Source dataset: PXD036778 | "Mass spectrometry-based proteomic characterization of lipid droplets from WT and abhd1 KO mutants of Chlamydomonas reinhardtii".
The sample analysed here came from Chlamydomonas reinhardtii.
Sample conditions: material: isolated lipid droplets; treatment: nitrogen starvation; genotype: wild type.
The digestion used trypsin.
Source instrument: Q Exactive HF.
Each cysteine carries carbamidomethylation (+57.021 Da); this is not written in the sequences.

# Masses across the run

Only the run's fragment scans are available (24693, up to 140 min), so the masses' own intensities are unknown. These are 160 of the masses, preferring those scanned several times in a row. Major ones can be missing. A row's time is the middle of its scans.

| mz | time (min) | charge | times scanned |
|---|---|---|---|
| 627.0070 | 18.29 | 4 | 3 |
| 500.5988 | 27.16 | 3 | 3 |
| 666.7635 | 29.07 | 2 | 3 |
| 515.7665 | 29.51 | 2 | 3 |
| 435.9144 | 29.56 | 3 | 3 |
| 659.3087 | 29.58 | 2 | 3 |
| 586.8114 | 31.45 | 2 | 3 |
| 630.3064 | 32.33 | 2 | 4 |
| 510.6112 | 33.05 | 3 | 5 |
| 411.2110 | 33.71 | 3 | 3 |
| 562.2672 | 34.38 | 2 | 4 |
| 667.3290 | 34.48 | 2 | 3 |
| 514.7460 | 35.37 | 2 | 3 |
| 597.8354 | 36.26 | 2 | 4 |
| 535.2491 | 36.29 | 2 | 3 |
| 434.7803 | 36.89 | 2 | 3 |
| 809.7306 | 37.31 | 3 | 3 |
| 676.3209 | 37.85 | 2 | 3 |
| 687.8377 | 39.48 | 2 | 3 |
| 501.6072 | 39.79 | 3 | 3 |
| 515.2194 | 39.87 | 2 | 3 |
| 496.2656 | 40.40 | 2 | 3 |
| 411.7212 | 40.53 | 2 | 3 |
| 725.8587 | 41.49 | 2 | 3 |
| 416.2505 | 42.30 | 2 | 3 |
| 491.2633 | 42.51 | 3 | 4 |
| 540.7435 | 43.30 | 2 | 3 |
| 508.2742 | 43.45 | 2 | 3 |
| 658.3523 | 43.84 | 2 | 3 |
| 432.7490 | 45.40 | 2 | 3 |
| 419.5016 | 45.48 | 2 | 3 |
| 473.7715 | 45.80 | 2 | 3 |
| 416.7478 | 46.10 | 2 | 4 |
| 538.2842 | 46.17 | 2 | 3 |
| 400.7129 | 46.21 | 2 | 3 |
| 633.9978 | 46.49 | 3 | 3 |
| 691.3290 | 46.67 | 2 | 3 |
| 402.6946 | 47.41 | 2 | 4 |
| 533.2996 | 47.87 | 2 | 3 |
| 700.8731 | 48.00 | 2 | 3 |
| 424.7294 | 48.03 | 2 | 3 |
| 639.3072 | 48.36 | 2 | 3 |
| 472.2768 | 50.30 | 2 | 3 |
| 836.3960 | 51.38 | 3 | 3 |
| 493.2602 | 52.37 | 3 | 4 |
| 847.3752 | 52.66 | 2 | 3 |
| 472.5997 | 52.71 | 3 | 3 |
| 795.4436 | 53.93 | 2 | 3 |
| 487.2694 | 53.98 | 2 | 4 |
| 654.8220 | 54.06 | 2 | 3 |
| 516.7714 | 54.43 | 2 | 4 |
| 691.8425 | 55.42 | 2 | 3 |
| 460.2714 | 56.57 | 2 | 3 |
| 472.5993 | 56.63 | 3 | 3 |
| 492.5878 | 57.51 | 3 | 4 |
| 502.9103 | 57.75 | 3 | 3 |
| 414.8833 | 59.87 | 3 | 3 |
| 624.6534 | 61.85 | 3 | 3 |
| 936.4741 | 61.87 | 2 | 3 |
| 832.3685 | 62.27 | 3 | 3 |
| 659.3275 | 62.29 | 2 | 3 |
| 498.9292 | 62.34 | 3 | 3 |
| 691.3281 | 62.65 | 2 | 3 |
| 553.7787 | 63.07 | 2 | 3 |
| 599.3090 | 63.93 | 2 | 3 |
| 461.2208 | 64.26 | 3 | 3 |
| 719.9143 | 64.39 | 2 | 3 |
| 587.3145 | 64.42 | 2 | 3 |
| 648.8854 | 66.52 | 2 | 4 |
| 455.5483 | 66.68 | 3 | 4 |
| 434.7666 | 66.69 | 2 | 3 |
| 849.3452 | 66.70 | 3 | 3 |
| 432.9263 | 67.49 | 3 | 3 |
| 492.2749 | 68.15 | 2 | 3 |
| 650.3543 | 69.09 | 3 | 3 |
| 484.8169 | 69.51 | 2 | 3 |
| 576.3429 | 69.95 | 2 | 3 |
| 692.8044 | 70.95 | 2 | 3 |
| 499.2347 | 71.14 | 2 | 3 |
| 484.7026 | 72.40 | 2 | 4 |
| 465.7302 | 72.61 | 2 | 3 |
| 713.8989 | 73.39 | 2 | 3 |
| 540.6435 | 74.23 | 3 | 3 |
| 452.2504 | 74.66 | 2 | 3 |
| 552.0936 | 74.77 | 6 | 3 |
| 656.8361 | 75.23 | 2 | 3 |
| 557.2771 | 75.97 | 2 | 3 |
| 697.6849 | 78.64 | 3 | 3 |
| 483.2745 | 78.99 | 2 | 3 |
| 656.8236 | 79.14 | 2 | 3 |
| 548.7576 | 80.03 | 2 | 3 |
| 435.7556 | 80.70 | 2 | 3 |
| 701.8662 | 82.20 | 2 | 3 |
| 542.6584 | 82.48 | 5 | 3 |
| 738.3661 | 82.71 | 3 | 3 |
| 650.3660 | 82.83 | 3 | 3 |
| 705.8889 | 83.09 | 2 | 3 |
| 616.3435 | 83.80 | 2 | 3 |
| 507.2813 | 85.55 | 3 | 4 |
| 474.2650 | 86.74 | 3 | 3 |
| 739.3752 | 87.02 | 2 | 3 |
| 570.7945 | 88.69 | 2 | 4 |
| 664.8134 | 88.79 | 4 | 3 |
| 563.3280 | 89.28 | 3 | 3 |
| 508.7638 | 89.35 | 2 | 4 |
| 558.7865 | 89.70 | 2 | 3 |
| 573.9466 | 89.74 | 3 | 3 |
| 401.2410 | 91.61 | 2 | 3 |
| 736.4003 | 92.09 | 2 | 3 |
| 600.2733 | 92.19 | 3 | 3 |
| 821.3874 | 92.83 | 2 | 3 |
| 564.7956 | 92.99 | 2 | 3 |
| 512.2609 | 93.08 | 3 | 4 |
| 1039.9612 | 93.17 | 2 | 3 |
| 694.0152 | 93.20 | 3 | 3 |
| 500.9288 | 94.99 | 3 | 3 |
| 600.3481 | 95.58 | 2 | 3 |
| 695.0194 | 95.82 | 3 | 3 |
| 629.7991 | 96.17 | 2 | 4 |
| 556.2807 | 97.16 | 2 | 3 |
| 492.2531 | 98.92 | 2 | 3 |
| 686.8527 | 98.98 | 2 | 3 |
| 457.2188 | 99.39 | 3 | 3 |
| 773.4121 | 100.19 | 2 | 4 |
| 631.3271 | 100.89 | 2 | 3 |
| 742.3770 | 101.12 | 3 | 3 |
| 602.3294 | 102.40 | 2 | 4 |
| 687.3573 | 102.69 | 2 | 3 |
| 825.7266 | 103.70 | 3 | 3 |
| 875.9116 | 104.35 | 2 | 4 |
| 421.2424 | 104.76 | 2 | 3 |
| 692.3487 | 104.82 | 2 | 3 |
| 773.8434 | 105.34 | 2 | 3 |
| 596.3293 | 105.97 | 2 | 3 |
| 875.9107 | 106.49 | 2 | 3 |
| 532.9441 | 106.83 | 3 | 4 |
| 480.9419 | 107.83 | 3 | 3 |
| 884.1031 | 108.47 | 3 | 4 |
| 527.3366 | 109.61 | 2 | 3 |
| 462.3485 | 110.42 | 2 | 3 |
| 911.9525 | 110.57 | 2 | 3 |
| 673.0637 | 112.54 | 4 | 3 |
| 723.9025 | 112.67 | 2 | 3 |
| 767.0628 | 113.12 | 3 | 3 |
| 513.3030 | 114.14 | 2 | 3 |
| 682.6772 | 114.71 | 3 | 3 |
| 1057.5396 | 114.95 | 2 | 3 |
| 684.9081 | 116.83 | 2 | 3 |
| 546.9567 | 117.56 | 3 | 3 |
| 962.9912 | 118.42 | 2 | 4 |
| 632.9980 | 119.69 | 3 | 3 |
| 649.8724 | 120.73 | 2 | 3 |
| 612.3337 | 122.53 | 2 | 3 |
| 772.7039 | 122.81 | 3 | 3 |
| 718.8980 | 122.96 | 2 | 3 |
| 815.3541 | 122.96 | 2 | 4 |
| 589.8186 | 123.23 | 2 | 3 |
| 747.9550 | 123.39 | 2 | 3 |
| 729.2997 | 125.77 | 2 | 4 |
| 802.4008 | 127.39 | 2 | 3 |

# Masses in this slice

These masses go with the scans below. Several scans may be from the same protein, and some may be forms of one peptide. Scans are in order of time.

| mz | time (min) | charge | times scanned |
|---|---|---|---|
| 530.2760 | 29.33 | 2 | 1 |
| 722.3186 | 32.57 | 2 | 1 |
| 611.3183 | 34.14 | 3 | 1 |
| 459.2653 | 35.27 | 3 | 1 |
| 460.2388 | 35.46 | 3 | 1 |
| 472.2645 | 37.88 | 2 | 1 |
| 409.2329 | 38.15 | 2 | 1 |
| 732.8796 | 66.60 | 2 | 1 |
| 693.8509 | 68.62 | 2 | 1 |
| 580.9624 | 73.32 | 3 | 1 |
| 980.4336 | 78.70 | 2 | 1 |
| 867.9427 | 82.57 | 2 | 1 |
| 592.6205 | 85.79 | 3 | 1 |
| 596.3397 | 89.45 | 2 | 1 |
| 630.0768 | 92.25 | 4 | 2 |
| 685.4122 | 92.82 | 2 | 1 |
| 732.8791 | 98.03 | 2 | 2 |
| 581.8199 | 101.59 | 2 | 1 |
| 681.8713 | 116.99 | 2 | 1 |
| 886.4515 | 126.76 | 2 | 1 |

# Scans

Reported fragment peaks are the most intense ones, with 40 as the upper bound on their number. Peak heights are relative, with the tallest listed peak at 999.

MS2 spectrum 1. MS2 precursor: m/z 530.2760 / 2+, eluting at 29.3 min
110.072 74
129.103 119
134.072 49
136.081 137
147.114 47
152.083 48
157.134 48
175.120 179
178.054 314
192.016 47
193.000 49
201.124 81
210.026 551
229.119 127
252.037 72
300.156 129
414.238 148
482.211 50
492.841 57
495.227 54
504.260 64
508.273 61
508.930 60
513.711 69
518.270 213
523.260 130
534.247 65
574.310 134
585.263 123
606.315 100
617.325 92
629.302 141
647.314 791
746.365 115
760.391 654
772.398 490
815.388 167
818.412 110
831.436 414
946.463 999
Peptide: IDALETNQR
Estimated confidence: 99%
Protein: histidine kinase (CHLRE_02g074150v5, A0A2K3E007)
Fragment assignments:
- 175.120: y1
- 201.124: a2
- 229.119: b2
- 300.156: b3
- 518.270: y4
- 629.302: y5-H2O
- 647.314: y5
- 760.391: y6
- 831.436: y7
- 946.463: y8

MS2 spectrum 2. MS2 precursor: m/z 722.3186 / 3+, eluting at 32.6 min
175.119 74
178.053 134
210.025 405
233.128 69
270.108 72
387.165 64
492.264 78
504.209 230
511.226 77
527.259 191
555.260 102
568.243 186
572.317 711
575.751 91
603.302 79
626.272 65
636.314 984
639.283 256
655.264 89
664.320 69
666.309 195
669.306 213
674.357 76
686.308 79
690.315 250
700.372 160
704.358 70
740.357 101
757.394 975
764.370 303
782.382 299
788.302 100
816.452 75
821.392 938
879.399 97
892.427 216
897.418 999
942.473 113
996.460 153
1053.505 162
Peptide: DGPYASNAGPGGGGNAGQGSAM[Oxidation]VR isolated at M+1
Estimated confidence: 75%
Other contenders: DGPYASN[Deamidated]AGPGGGGNAGQGSAM[Oxidation]VR (confidence 10%)
Protein: histidine kinase (CHLRE_02g074150v5, A0A2K3E007)
Fragment assignments, assuming the first:
- 175.119: y1
- 270.108: b3
- 492.264: y4
- 504.209: b5
- 572.317: y6-CH4SO
- 636.314: y6
- 666.309: y15^2+
- 686.308: y16-NH3^2+
- 700.372: y7-CH4SO
- 757.394: y8-CH4SO
- 764.370: y7
- 821.392: y8
- 892.427: y9
- 942.473: y10-CH4SO
- 996.460: y22^2+

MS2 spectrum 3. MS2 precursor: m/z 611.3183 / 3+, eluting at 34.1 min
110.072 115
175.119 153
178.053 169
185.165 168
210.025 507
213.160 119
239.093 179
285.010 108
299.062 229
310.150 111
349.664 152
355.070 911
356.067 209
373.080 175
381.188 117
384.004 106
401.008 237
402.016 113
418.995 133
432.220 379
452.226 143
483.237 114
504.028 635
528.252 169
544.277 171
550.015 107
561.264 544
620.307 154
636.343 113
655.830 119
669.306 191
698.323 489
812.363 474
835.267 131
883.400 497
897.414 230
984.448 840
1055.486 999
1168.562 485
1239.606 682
Peptide: LVATHAALATANHEAADR
Estimated confidence: 99%
Protein: histidine kinase (CHLRE_02g074150v5, A0A2K3E007)
Fragment assignments:
- 110.072: immonium H
- 175.119: y1
- 185.165: a2
- 213.160: b2
- 310.150: int ATH
- 349.664: y6^2+
- 381.188: int ATHA
- 432.220: y4
- 528.252: y10^2+
- 561.264: y5
- 620.307: y12^2+
- 636.343: b13^2+
- 655.830: y13^2+
- 698.323: y6
- 812.363: y7
- 883.400: y8
- 984.448: y9
- 1055.486: y10
- 1168.562: y11
- 1239.606: y12

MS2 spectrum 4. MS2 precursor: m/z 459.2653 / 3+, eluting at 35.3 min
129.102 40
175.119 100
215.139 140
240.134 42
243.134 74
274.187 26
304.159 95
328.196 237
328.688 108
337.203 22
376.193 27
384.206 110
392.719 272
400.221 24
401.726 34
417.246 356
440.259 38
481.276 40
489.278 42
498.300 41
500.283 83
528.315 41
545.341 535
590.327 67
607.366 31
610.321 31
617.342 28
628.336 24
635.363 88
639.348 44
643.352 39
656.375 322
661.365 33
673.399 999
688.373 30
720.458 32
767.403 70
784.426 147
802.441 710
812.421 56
Peptide: LLRDHLQPEVR
Estimated confidence: 90%
Protein: Uncharacterized protein (CHLRE_08g358552v5, A0A2K3DG91)
Fragment assignments:
- 175.119: y1
- 274.187: y2
- 481.276: b4-NH3
- 498.300: b4
- 500.283: y4
- 607.366: a5
- 628.336: y5
- 635.363: b5

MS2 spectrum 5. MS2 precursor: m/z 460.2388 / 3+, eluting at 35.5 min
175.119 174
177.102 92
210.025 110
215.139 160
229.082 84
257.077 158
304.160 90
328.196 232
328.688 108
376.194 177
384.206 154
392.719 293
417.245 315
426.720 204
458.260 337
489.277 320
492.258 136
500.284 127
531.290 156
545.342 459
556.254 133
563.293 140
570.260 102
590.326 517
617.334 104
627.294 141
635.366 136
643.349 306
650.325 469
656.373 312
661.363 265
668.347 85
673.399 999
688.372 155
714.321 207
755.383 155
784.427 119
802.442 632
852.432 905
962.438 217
Peptide: APTGSLPSHLQDR
Estimated confidence: 90%
Protein: histidine kinase (CHLRE_02g074150v5, A0A2K3E007)
Fragment assignments:
- 175.119: y1
- 426.720: y7^2+
- 531.290: y4
- 563.293: int PSHLQ
- 668.347: y5
- 755.383: y6
- 852.432: y7

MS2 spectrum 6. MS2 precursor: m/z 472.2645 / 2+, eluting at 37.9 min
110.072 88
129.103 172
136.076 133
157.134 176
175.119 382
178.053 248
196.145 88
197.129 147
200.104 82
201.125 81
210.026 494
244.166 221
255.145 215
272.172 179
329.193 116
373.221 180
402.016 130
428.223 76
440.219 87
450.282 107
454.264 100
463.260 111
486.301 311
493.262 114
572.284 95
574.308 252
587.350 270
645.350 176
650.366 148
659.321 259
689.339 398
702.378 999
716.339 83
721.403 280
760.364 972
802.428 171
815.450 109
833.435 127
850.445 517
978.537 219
Peptide: QLDTLTPR
Estimated confidence: 99%
Protein: ER membrane protein complex subunit 4 (CHLRE_07g351700v5, A0A2K3DLB9)
Fragment assignments:
- 175.119: y1
- 255.145: y2-NH3
- 272.172: y2
- 373.221: y3
- 440.219: b4-H2O
- 463.260: parent-H2O^2+
- 486.301: y4
- 587.350: y5
- 702.378: y6
- 815.450: y7

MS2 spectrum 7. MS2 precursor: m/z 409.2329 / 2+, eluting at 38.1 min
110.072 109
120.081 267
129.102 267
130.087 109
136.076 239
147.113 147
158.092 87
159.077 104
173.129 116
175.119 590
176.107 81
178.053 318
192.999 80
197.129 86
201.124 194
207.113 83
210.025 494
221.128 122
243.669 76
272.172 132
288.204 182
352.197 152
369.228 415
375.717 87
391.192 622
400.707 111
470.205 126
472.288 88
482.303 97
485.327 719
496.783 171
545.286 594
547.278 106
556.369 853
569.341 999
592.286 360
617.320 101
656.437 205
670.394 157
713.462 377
Peptide: FTSLPPR
Estimated confidence: 99%
Protein: histidine kinase (CHLRE_02g074150v5, A0A2K3E007)
Fragment assignments:
- 120.081: immonium F
- 158.092: y1-NH3
- 175.119: y1
- 221.128: a2
- 272.172: y2
- 352.197: y3-NH3
- 369.228: y3
- 482.303: y4
- 569.341: y5
- 670.394: y6

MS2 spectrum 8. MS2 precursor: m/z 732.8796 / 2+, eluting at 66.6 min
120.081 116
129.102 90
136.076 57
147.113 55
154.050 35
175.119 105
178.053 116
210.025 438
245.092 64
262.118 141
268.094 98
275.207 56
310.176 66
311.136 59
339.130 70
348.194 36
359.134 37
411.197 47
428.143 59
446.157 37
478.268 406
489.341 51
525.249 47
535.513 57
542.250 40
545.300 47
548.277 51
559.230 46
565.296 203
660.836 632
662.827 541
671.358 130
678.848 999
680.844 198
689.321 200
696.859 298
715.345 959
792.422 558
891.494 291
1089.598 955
Peptide: FNNPTVLNSPAYK
Estimated confidence: 99%
Protein: Protein kinase domain-containing protein (CHLRE_06g310100v5, A0A2K3DRM4)
Fragment assignments:
- 120.081: immonium F
- 129.102: y1-H2O
- 136.076: immonium Y
- 147.113: y1
- 245.092: b2-NH3
- 262.118: b2
- 310.176: y2
- 359.134: b3-NH3
- 478.268: y4
- 545.300: y10^2+
- 548.277: y5-NH3
- 565.296: y5
- 792.422: y7
- 891.494: y8
- 1089.598: y10

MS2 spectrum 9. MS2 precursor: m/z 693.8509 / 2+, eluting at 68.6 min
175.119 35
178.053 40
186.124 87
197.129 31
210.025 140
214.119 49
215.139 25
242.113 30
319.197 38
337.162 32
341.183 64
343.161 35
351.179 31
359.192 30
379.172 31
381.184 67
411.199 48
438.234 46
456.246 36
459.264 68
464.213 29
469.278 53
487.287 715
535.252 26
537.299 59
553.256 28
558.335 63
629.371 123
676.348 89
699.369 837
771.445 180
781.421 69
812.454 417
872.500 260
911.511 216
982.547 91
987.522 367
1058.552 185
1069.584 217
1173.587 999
Peptide: NVDADTAAAVAAAAR
Estimated confidence: 99%
Protein: Uncharacterized protein (CHLRE_08g358552v5, A0A2K3DG91)
Fragment assignments:
- 175.119: y1
- 186.124: a2
- 214.119: b2
- 459.264: y5
- 558.335: y6
- 629.371: y7
- 771.445: y9
- 872.500: y10
- 987.522: y11
- 1058.552: y12
- 1173.587: y13
Probable second peptide in the scan: LTTSAVLPDPATAK/2 at m/z 692.89, with b2 215.139, y3 319.197, y5 487.287, y7 699.369, y8 812.454, y11 1069.584

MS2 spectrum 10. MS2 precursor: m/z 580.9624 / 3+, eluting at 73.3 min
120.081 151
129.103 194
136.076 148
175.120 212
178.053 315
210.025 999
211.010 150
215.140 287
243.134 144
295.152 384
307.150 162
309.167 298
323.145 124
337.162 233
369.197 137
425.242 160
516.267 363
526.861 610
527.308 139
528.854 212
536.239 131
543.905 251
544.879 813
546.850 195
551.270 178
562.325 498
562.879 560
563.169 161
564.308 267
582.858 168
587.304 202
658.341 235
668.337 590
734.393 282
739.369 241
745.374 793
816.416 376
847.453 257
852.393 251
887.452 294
Peptide: SVPGISGGGAAAASAAFGHR
Estimated confidence: 90%
Protein: Uncharacterized protein (CHLRE_07g325756v5, A0A2K3DJI2)
Fragment assignments:
- 120.081: immonium F
- 175.120: y1
- 295.152: y2-NH3
- 369.197: y3
- 516.267: y4
- 587.304: y5
- 658.341: y6
- 745.374: y7
- 816.416: y8
- 887.452: y9

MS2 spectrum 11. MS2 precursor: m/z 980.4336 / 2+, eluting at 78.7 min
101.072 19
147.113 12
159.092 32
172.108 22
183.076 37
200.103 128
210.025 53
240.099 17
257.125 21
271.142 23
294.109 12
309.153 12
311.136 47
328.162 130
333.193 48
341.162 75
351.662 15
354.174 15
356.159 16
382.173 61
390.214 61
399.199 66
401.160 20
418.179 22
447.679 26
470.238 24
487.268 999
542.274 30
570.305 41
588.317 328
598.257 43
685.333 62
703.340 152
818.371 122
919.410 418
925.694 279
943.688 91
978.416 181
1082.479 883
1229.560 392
Peptide: AQQAAM[Oxidation]NFYTDDTPGWK
Estimated confidence: 99%
Protein: Protein transport protein Sec61 subunit beta (SEC61B, A8I6P9)
Fragment assignments:
- 101.072: immonium Q
- 147.113: y1
- 159.092: immonium W
- 172.108: a2
- 183.076: b2-NH3
- 200.103: b2
- 257.125: int QQ
- 271.142: int QAA
- 311.136: b3-NH3
- 328.162: b3
- 333.193: y2
- 341.162: int PGW
- 382.173: b4-NH3
- 390.214: y3
- 399.199: b4
- 418.179: int QAAM[Oxidation]
- 470.238: b5
- 487.268: y4
- 570.305: y5-H2O
- 588.317: y5
- 685.333: y6-H2O
- 703.340: y6
- 818.371: y7
- 919.410: y8
- 1082.479: y9
- 1229.560: y10

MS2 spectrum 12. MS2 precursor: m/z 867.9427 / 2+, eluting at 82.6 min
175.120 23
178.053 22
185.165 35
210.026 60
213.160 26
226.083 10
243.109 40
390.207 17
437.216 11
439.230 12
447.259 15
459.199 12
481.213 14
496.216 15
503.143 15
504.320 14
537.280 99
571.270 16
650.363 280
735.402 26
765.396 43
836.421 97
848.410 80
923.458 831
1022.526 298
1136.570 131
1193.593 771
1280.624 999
Peptide: VINQSGNVSADIFNTR
Estimated confidence: 99%
Protein: Protein kinase domain-containing protein (CHLRE_06g310100v5, A0A2K3DRM4)
Fragment assignments:
- 175.120: y1
- 185.165: a2
- 213.160: b2
- 243.109: int NQ
- 390.207: y3
- 537.280: y4
- 650.363: y5
- 765.396: y6
- 836.421: y7
- 923.458: y8
- 1022.526: y9
- 1136.570: y10
- 1193.593: y11
- 1280.624: y12

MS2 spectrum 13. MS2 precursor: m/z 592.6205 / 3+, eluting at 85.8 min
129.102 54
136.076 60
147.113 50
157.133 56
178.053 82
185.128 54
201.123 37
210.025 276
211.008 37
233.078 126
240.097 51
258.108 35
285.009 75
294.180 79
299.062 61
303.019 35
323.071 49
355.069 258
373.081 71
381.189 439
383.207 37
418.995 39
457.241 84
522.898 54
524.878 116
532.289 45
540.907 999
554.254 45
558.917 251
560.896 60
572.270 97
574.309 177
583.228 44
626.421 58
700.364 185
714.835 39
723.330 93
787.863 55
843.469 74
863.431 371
Peptide: IAEQEDNLYKDYFK
Estimated confidence: 99%
Protein: Dynamin N-terminal domain-containing protein (CHLRE_12g557250v5, A8JGY8)
Fragment assignments:
- 129.102: y1-H2O
- 136.076: immonium Y
- 147.113: y1
- 157.133: a2
- 185.128: b2
- 294.180: y2
- 457.241: y3
- 572.270: y4
- 700.364: y5
- 723.330: y11-NH3^2+
- 863.431: y6

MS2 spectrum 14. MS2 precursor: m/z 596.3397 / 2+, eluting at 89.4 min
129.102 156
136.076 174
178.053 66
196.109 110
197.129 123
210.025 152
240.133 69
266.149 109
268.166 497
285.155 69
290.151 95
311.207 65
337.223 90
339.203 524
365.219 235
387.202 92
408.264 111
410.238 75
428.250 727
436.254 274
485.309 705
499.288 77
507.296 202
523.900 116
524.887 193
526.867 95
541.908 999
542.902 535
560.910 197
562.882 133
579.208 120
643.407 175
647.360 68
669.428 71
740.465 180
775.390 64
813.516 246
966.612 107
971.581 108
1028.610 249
Peptide: YGGTGLGLNLVK
Estimated confidence: 90%
Protein: histidine kinase (CHLRE_02g074150v5, A0A2K3E007)
Fragment assignments:
- 129.102: y1-H2O
- 136.076: immonium Y
- 643.407: y6
- 813.516: y8
- 971.581: y10
- 1028.610: y11

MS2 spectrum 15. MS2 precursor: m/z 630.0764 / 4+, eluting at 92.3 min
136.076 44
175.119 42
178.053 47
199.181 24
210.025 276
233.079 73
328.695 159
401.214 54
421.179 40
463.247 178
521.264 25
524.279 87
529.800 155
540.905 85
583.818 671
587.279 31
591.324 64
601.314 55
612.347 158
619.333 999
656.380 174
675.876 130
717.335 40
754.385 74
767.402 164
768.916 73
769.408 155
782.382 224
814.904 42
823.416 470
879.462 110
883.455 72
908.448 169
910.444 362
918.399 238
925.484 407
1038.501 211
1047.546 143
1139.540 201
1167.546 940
Peptide: FRDTVYQAGEIAGAIPGDVRPER
Estimated confidence: 99%
Protein: histidine kinase (CHLRE_02g074150v5, A0A2K3E007)
Fragment assignments:
- 136.076: immonium Y
- 175.119: y1
- 328.695: y5^2+
- 401.214: y3
- 463.247: y8^2+
- 583.818: y11^2+
- 601.314: b5-H2O
- 619.333: y12^2+
- 656.380: y5
- 675.876: y13^2+
- 754.385: y6-NH3
- 768.916: y15^2+
- 782.382: b6
- 908.448: y8-NH3
- 910.444: b7
- 925.484: y8
- 1038.501: b9
- 1139.540: a10
- 1167.546: b10

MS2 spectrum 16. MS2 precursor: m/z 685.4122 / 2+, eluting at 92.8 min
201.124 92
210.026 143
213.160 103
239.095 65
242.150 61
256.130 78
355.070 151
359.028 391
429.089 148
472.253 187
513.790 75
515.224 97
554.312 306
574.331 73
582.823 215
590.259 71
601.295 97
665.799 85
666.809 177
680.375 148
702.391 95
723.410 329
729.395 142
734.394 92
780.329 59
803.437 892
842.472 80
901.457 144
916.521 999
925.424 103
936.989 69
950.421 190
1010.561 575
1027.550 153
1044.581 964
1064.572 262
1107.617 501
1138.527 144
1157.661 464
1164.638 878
Peptide: VLIQITQNLATR
Estimated confidence: 99%
Protein: Dynamin N-terminal domain-containing protein (CHLRE_12g557250v5, A8JGY8)
Fragment assignments:
- 213.160: b2
- 513.790: y9-H2O^2+
- 574.331: y5
- 702.391: y6
- 803.437: y7
- 916.521: y8
- 1027.550: y9-NH3
- 1044.581: y9
- 1157.661: y10

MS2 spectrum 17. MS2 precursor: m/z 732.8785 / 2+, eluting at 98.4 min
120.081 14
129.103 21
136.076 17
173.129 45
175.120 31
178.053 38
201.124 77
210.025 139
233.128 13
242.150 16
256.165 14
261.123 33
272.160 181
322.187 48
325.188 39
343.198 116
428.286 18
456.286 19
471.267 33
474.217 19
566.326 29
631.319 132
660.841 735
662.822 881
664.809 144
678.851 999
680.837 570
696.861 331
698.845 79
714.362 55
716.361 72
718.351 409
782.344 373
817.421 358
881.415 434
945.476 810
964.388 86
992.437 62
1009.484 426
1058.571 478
Peptide: SLAALQVSPM[Oxidation]EFR
Estimated confidence: 99%
Protein: Uncharacterized protein (CHLRE_07g325756v5, A0A2K3DJI2)
Fragment assignments:
- 120.081: immonium F
- 173.129: a2
- 175.120: y1
- 201.124: b2
- 256.165: int LAA
- 272.160: b3
- 322.187: y2
- 325.188: b4-H2O
- 343.198: b4
- 428.286: a5
- 456.286: b5
- 566.326: b6-H2O
- 631.319: y5-CH4SO
- 680.837: y12-NH3^2+
- 718.351: y6-CH4SO
- 782.344: y6
- 817.421: y7-CH4SO
- 881.415: y7
- 945.476: y8-CH4SO
- 992.437: y8-NH3
- 1009.484: y8
- 1058.571: y9-CH4SO

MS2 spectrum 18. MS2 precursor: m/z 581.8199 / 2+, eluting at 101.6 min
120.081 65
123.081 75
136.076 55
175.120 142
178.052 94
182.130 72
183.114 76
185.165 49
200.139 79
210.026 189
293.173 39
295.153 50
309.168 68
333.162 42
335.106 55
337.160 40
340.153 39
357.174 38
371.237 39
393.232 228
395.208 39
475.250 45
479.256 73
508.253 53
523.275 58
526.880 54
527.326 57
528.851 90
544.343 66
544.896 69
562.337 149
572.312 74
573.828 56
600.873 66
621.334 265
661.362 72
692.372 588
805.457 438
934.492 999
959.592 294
Peptide: QVEIALDFAR isolated at M+1
Estimated confidence: 99%
Protein: Protein kinase domain-containing protein (CHLRE_03g168150v5, A0A2K3DWW9)
Fragment assignments:
- 120.081: immonium F
- 175.120: y1
- 200.139: a2
- 340.153: b3-NH3
- 357.174: b3
- 393.232: y3
- 508.253: y4
- 572.312: parent-H2O^2+
- 621.334: y5
- 692.372: y6
- 805.457: y7
- 934.492: y8

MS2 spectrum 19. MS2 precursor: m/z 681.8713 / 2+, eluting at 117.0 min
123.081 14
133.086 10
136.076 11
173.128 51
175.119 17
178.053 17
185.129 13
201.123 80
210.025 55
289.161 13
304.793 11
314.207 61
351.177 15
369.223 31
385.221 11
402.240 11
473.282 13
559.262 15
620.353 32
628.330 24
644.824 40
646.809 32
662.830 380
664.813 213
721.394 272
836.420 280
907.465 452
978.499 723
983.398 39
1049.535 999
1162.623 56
Peptide: SLIAAADTFALGGR
Estimated confidence: 99%
Protein: histidine kinase (CHLRE_02g074150v5, A0A2K3E007)
Fragment assignments:
- 173.128: a2
- 175.119: y1
- 185.129: int IA
- 201.123: b2
- 289.161: y3
- 314.207: b3
- 385.221: y4-NH3
- 402.240: y4
- 473.282: y5
- 620.353: y6
- 721.394: y7
- 836.420: y8
- 907.465: y9
- 978.499: y10
- 1049.535: y11
- 1162.623: y12

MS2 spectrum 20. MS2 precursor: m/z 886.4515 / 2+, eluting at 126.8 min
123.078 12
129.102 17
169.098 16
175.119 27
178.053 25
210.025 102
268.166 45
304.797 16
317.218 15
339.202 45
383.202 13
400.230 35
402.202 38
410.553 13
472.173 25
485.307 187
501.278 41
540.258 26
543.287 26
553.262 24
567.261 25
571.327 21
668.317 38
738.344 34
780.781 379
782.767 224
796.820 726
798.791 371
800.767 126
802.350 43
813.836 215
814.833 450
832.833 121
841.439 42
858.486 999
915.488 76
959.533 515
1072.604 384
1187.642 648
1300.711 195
Peptide: GGAN[Deamidated]GGGLDLTPFLTGPAR
Estimated confidence: 90%
Protein: histidine kinase (CHLRE_02g074150v5, A0A2K3E007)
Fragment assignments:
- 169.098: int PA
- 175.119: y1
- 383.202: y4-NH3
- 400.230: y4
- 472.173: b7
- 501.278: y5
- 858.486: y8
- 959.533: y9
- 1072.604: y10
- 1187.642: y11
- 1300.711: y12

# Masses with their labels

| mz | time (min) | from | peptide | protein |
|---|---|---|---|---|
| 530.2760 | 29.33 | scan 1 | IDALETNQR | histidine kinase (A0A2K3E007) |
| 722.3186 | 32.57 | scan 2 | DGPYASNAGPGGGGNAGQGSAM[Oxidation]VR isolated at M+1 (uncertain) | histidine kinase (A0A2K3E007) |
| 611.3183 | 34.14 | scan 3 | LVATHAALATANHEAADR | histidine kinase (A0A2K3E007) |
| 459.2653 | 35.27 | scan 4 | LLRDHLQPEVR | Uncharacterized protein (A0A2K3DG91) |
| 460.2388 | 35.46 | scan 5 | APTGSLPSHLQDR | histidine kinase (A0A2K3E007) |
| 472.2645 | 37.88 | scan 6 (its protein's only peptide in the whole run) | QLDTLTPR | ER membrane protein complex subunit 4 (A0A2K3DLB9) (rests on one peptide) |
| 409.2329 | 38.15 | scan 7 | FTSLPPR | histidine kinase (A0A2K3E007) |
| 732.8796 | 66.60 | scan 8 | FNNPTVLNSPAYK | Protein kinase domain-containing protein (A0A2K3DRM4) |
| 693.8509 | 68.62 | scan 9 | NVDADTAAAVAAAAR | Uncharacterized protein (A0A2K3DG91) |
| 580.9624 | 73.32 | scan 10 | SVPGISGGGAAAASAAFGHR | Uncharacterized protein (A0A2K3DJI2) |
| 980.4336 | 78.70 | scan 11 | AQQAAM[Oxidation]NFYTDDTPGWK | SEC61B |
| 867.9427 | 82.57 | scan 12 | VINQSGNVSADIFNTR | Protein kinase domain-containing protein (A0A2K3DRM4) |
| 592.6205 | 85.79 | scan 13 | IAEQEDNLYKDYFK | Dynamin N-terminal domain-containing protein (A8JGY8) |
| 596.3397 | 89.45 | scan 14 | YGGTGLGLNLVK | histidine kinase (A0A2K3E007) |
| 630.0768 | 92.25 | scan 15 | FRDTVYQAGEIAGAIPGDVRPER | histidine kinase (A0A2K3E007) |
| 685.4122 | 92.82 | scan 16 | VLIQITQNLATR | Dynamin N-terminal domain-containing protein (A8JGY8) |
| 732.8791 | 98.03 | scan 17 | SLAALQVSPM[Oxidation]EFR | Uncharacterized protein (A0A2K3DJI2) |
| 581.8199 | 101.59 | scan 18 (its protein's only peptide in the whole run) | QVEIALDFAR isolated at M+1 | Protein kinase domain-containing protein (A0A2K3DWW9) (rests on one peptide) |
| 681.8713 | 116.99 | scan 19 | SLIAAADTFALGGR | histidine kinase (A0A2K3E007) |
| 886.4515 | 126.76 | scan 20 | GGAN[Deamidated]GGGLDLTPFLTGPAR | histidine kinase (A0A2K3E007) |

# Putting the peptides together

- Scans 1, 2, 3, 5, 7, 14, 15, 19 and 20: 9 peptides of histidine kinase (CHLRE_02g074150v5, A0A2K3E007). These scans cover residues 2-23, 511-522, 704-727, 901-923, 928-953, 1047-1060 and 1331-1348 of its 1501 residues.
- Scans 4 and 9: 2 peptides of Uncharacterized protein (CHLRE_08g358552v5, A0A2K3DG91). These scans cover residues 68-78 and 479-493 of its 508 residues.
- Scans 8 and 12: 2 peptides of Protein kinase domain-containing protein (CHLRE_06g310100v5, A0A2K3DRM4). These scans cover residues 394-409 and 641-653 of its 1018 residues.
- Scans 10 and 17: 2 peptides of Uncharacterized protein (CHLRE_07g325756v5, A0A2K3DJI2). These scans cover residues 890-902 and 1422-1441 of its 1643 residues.
- Scans 13 and 16: 2 peptides of Dynamin N-terminal domain-containing protein (CHLRE_12g557250v5, A8JGY8). These scans cover residues 238-249 and 432-445 of its 452 residues.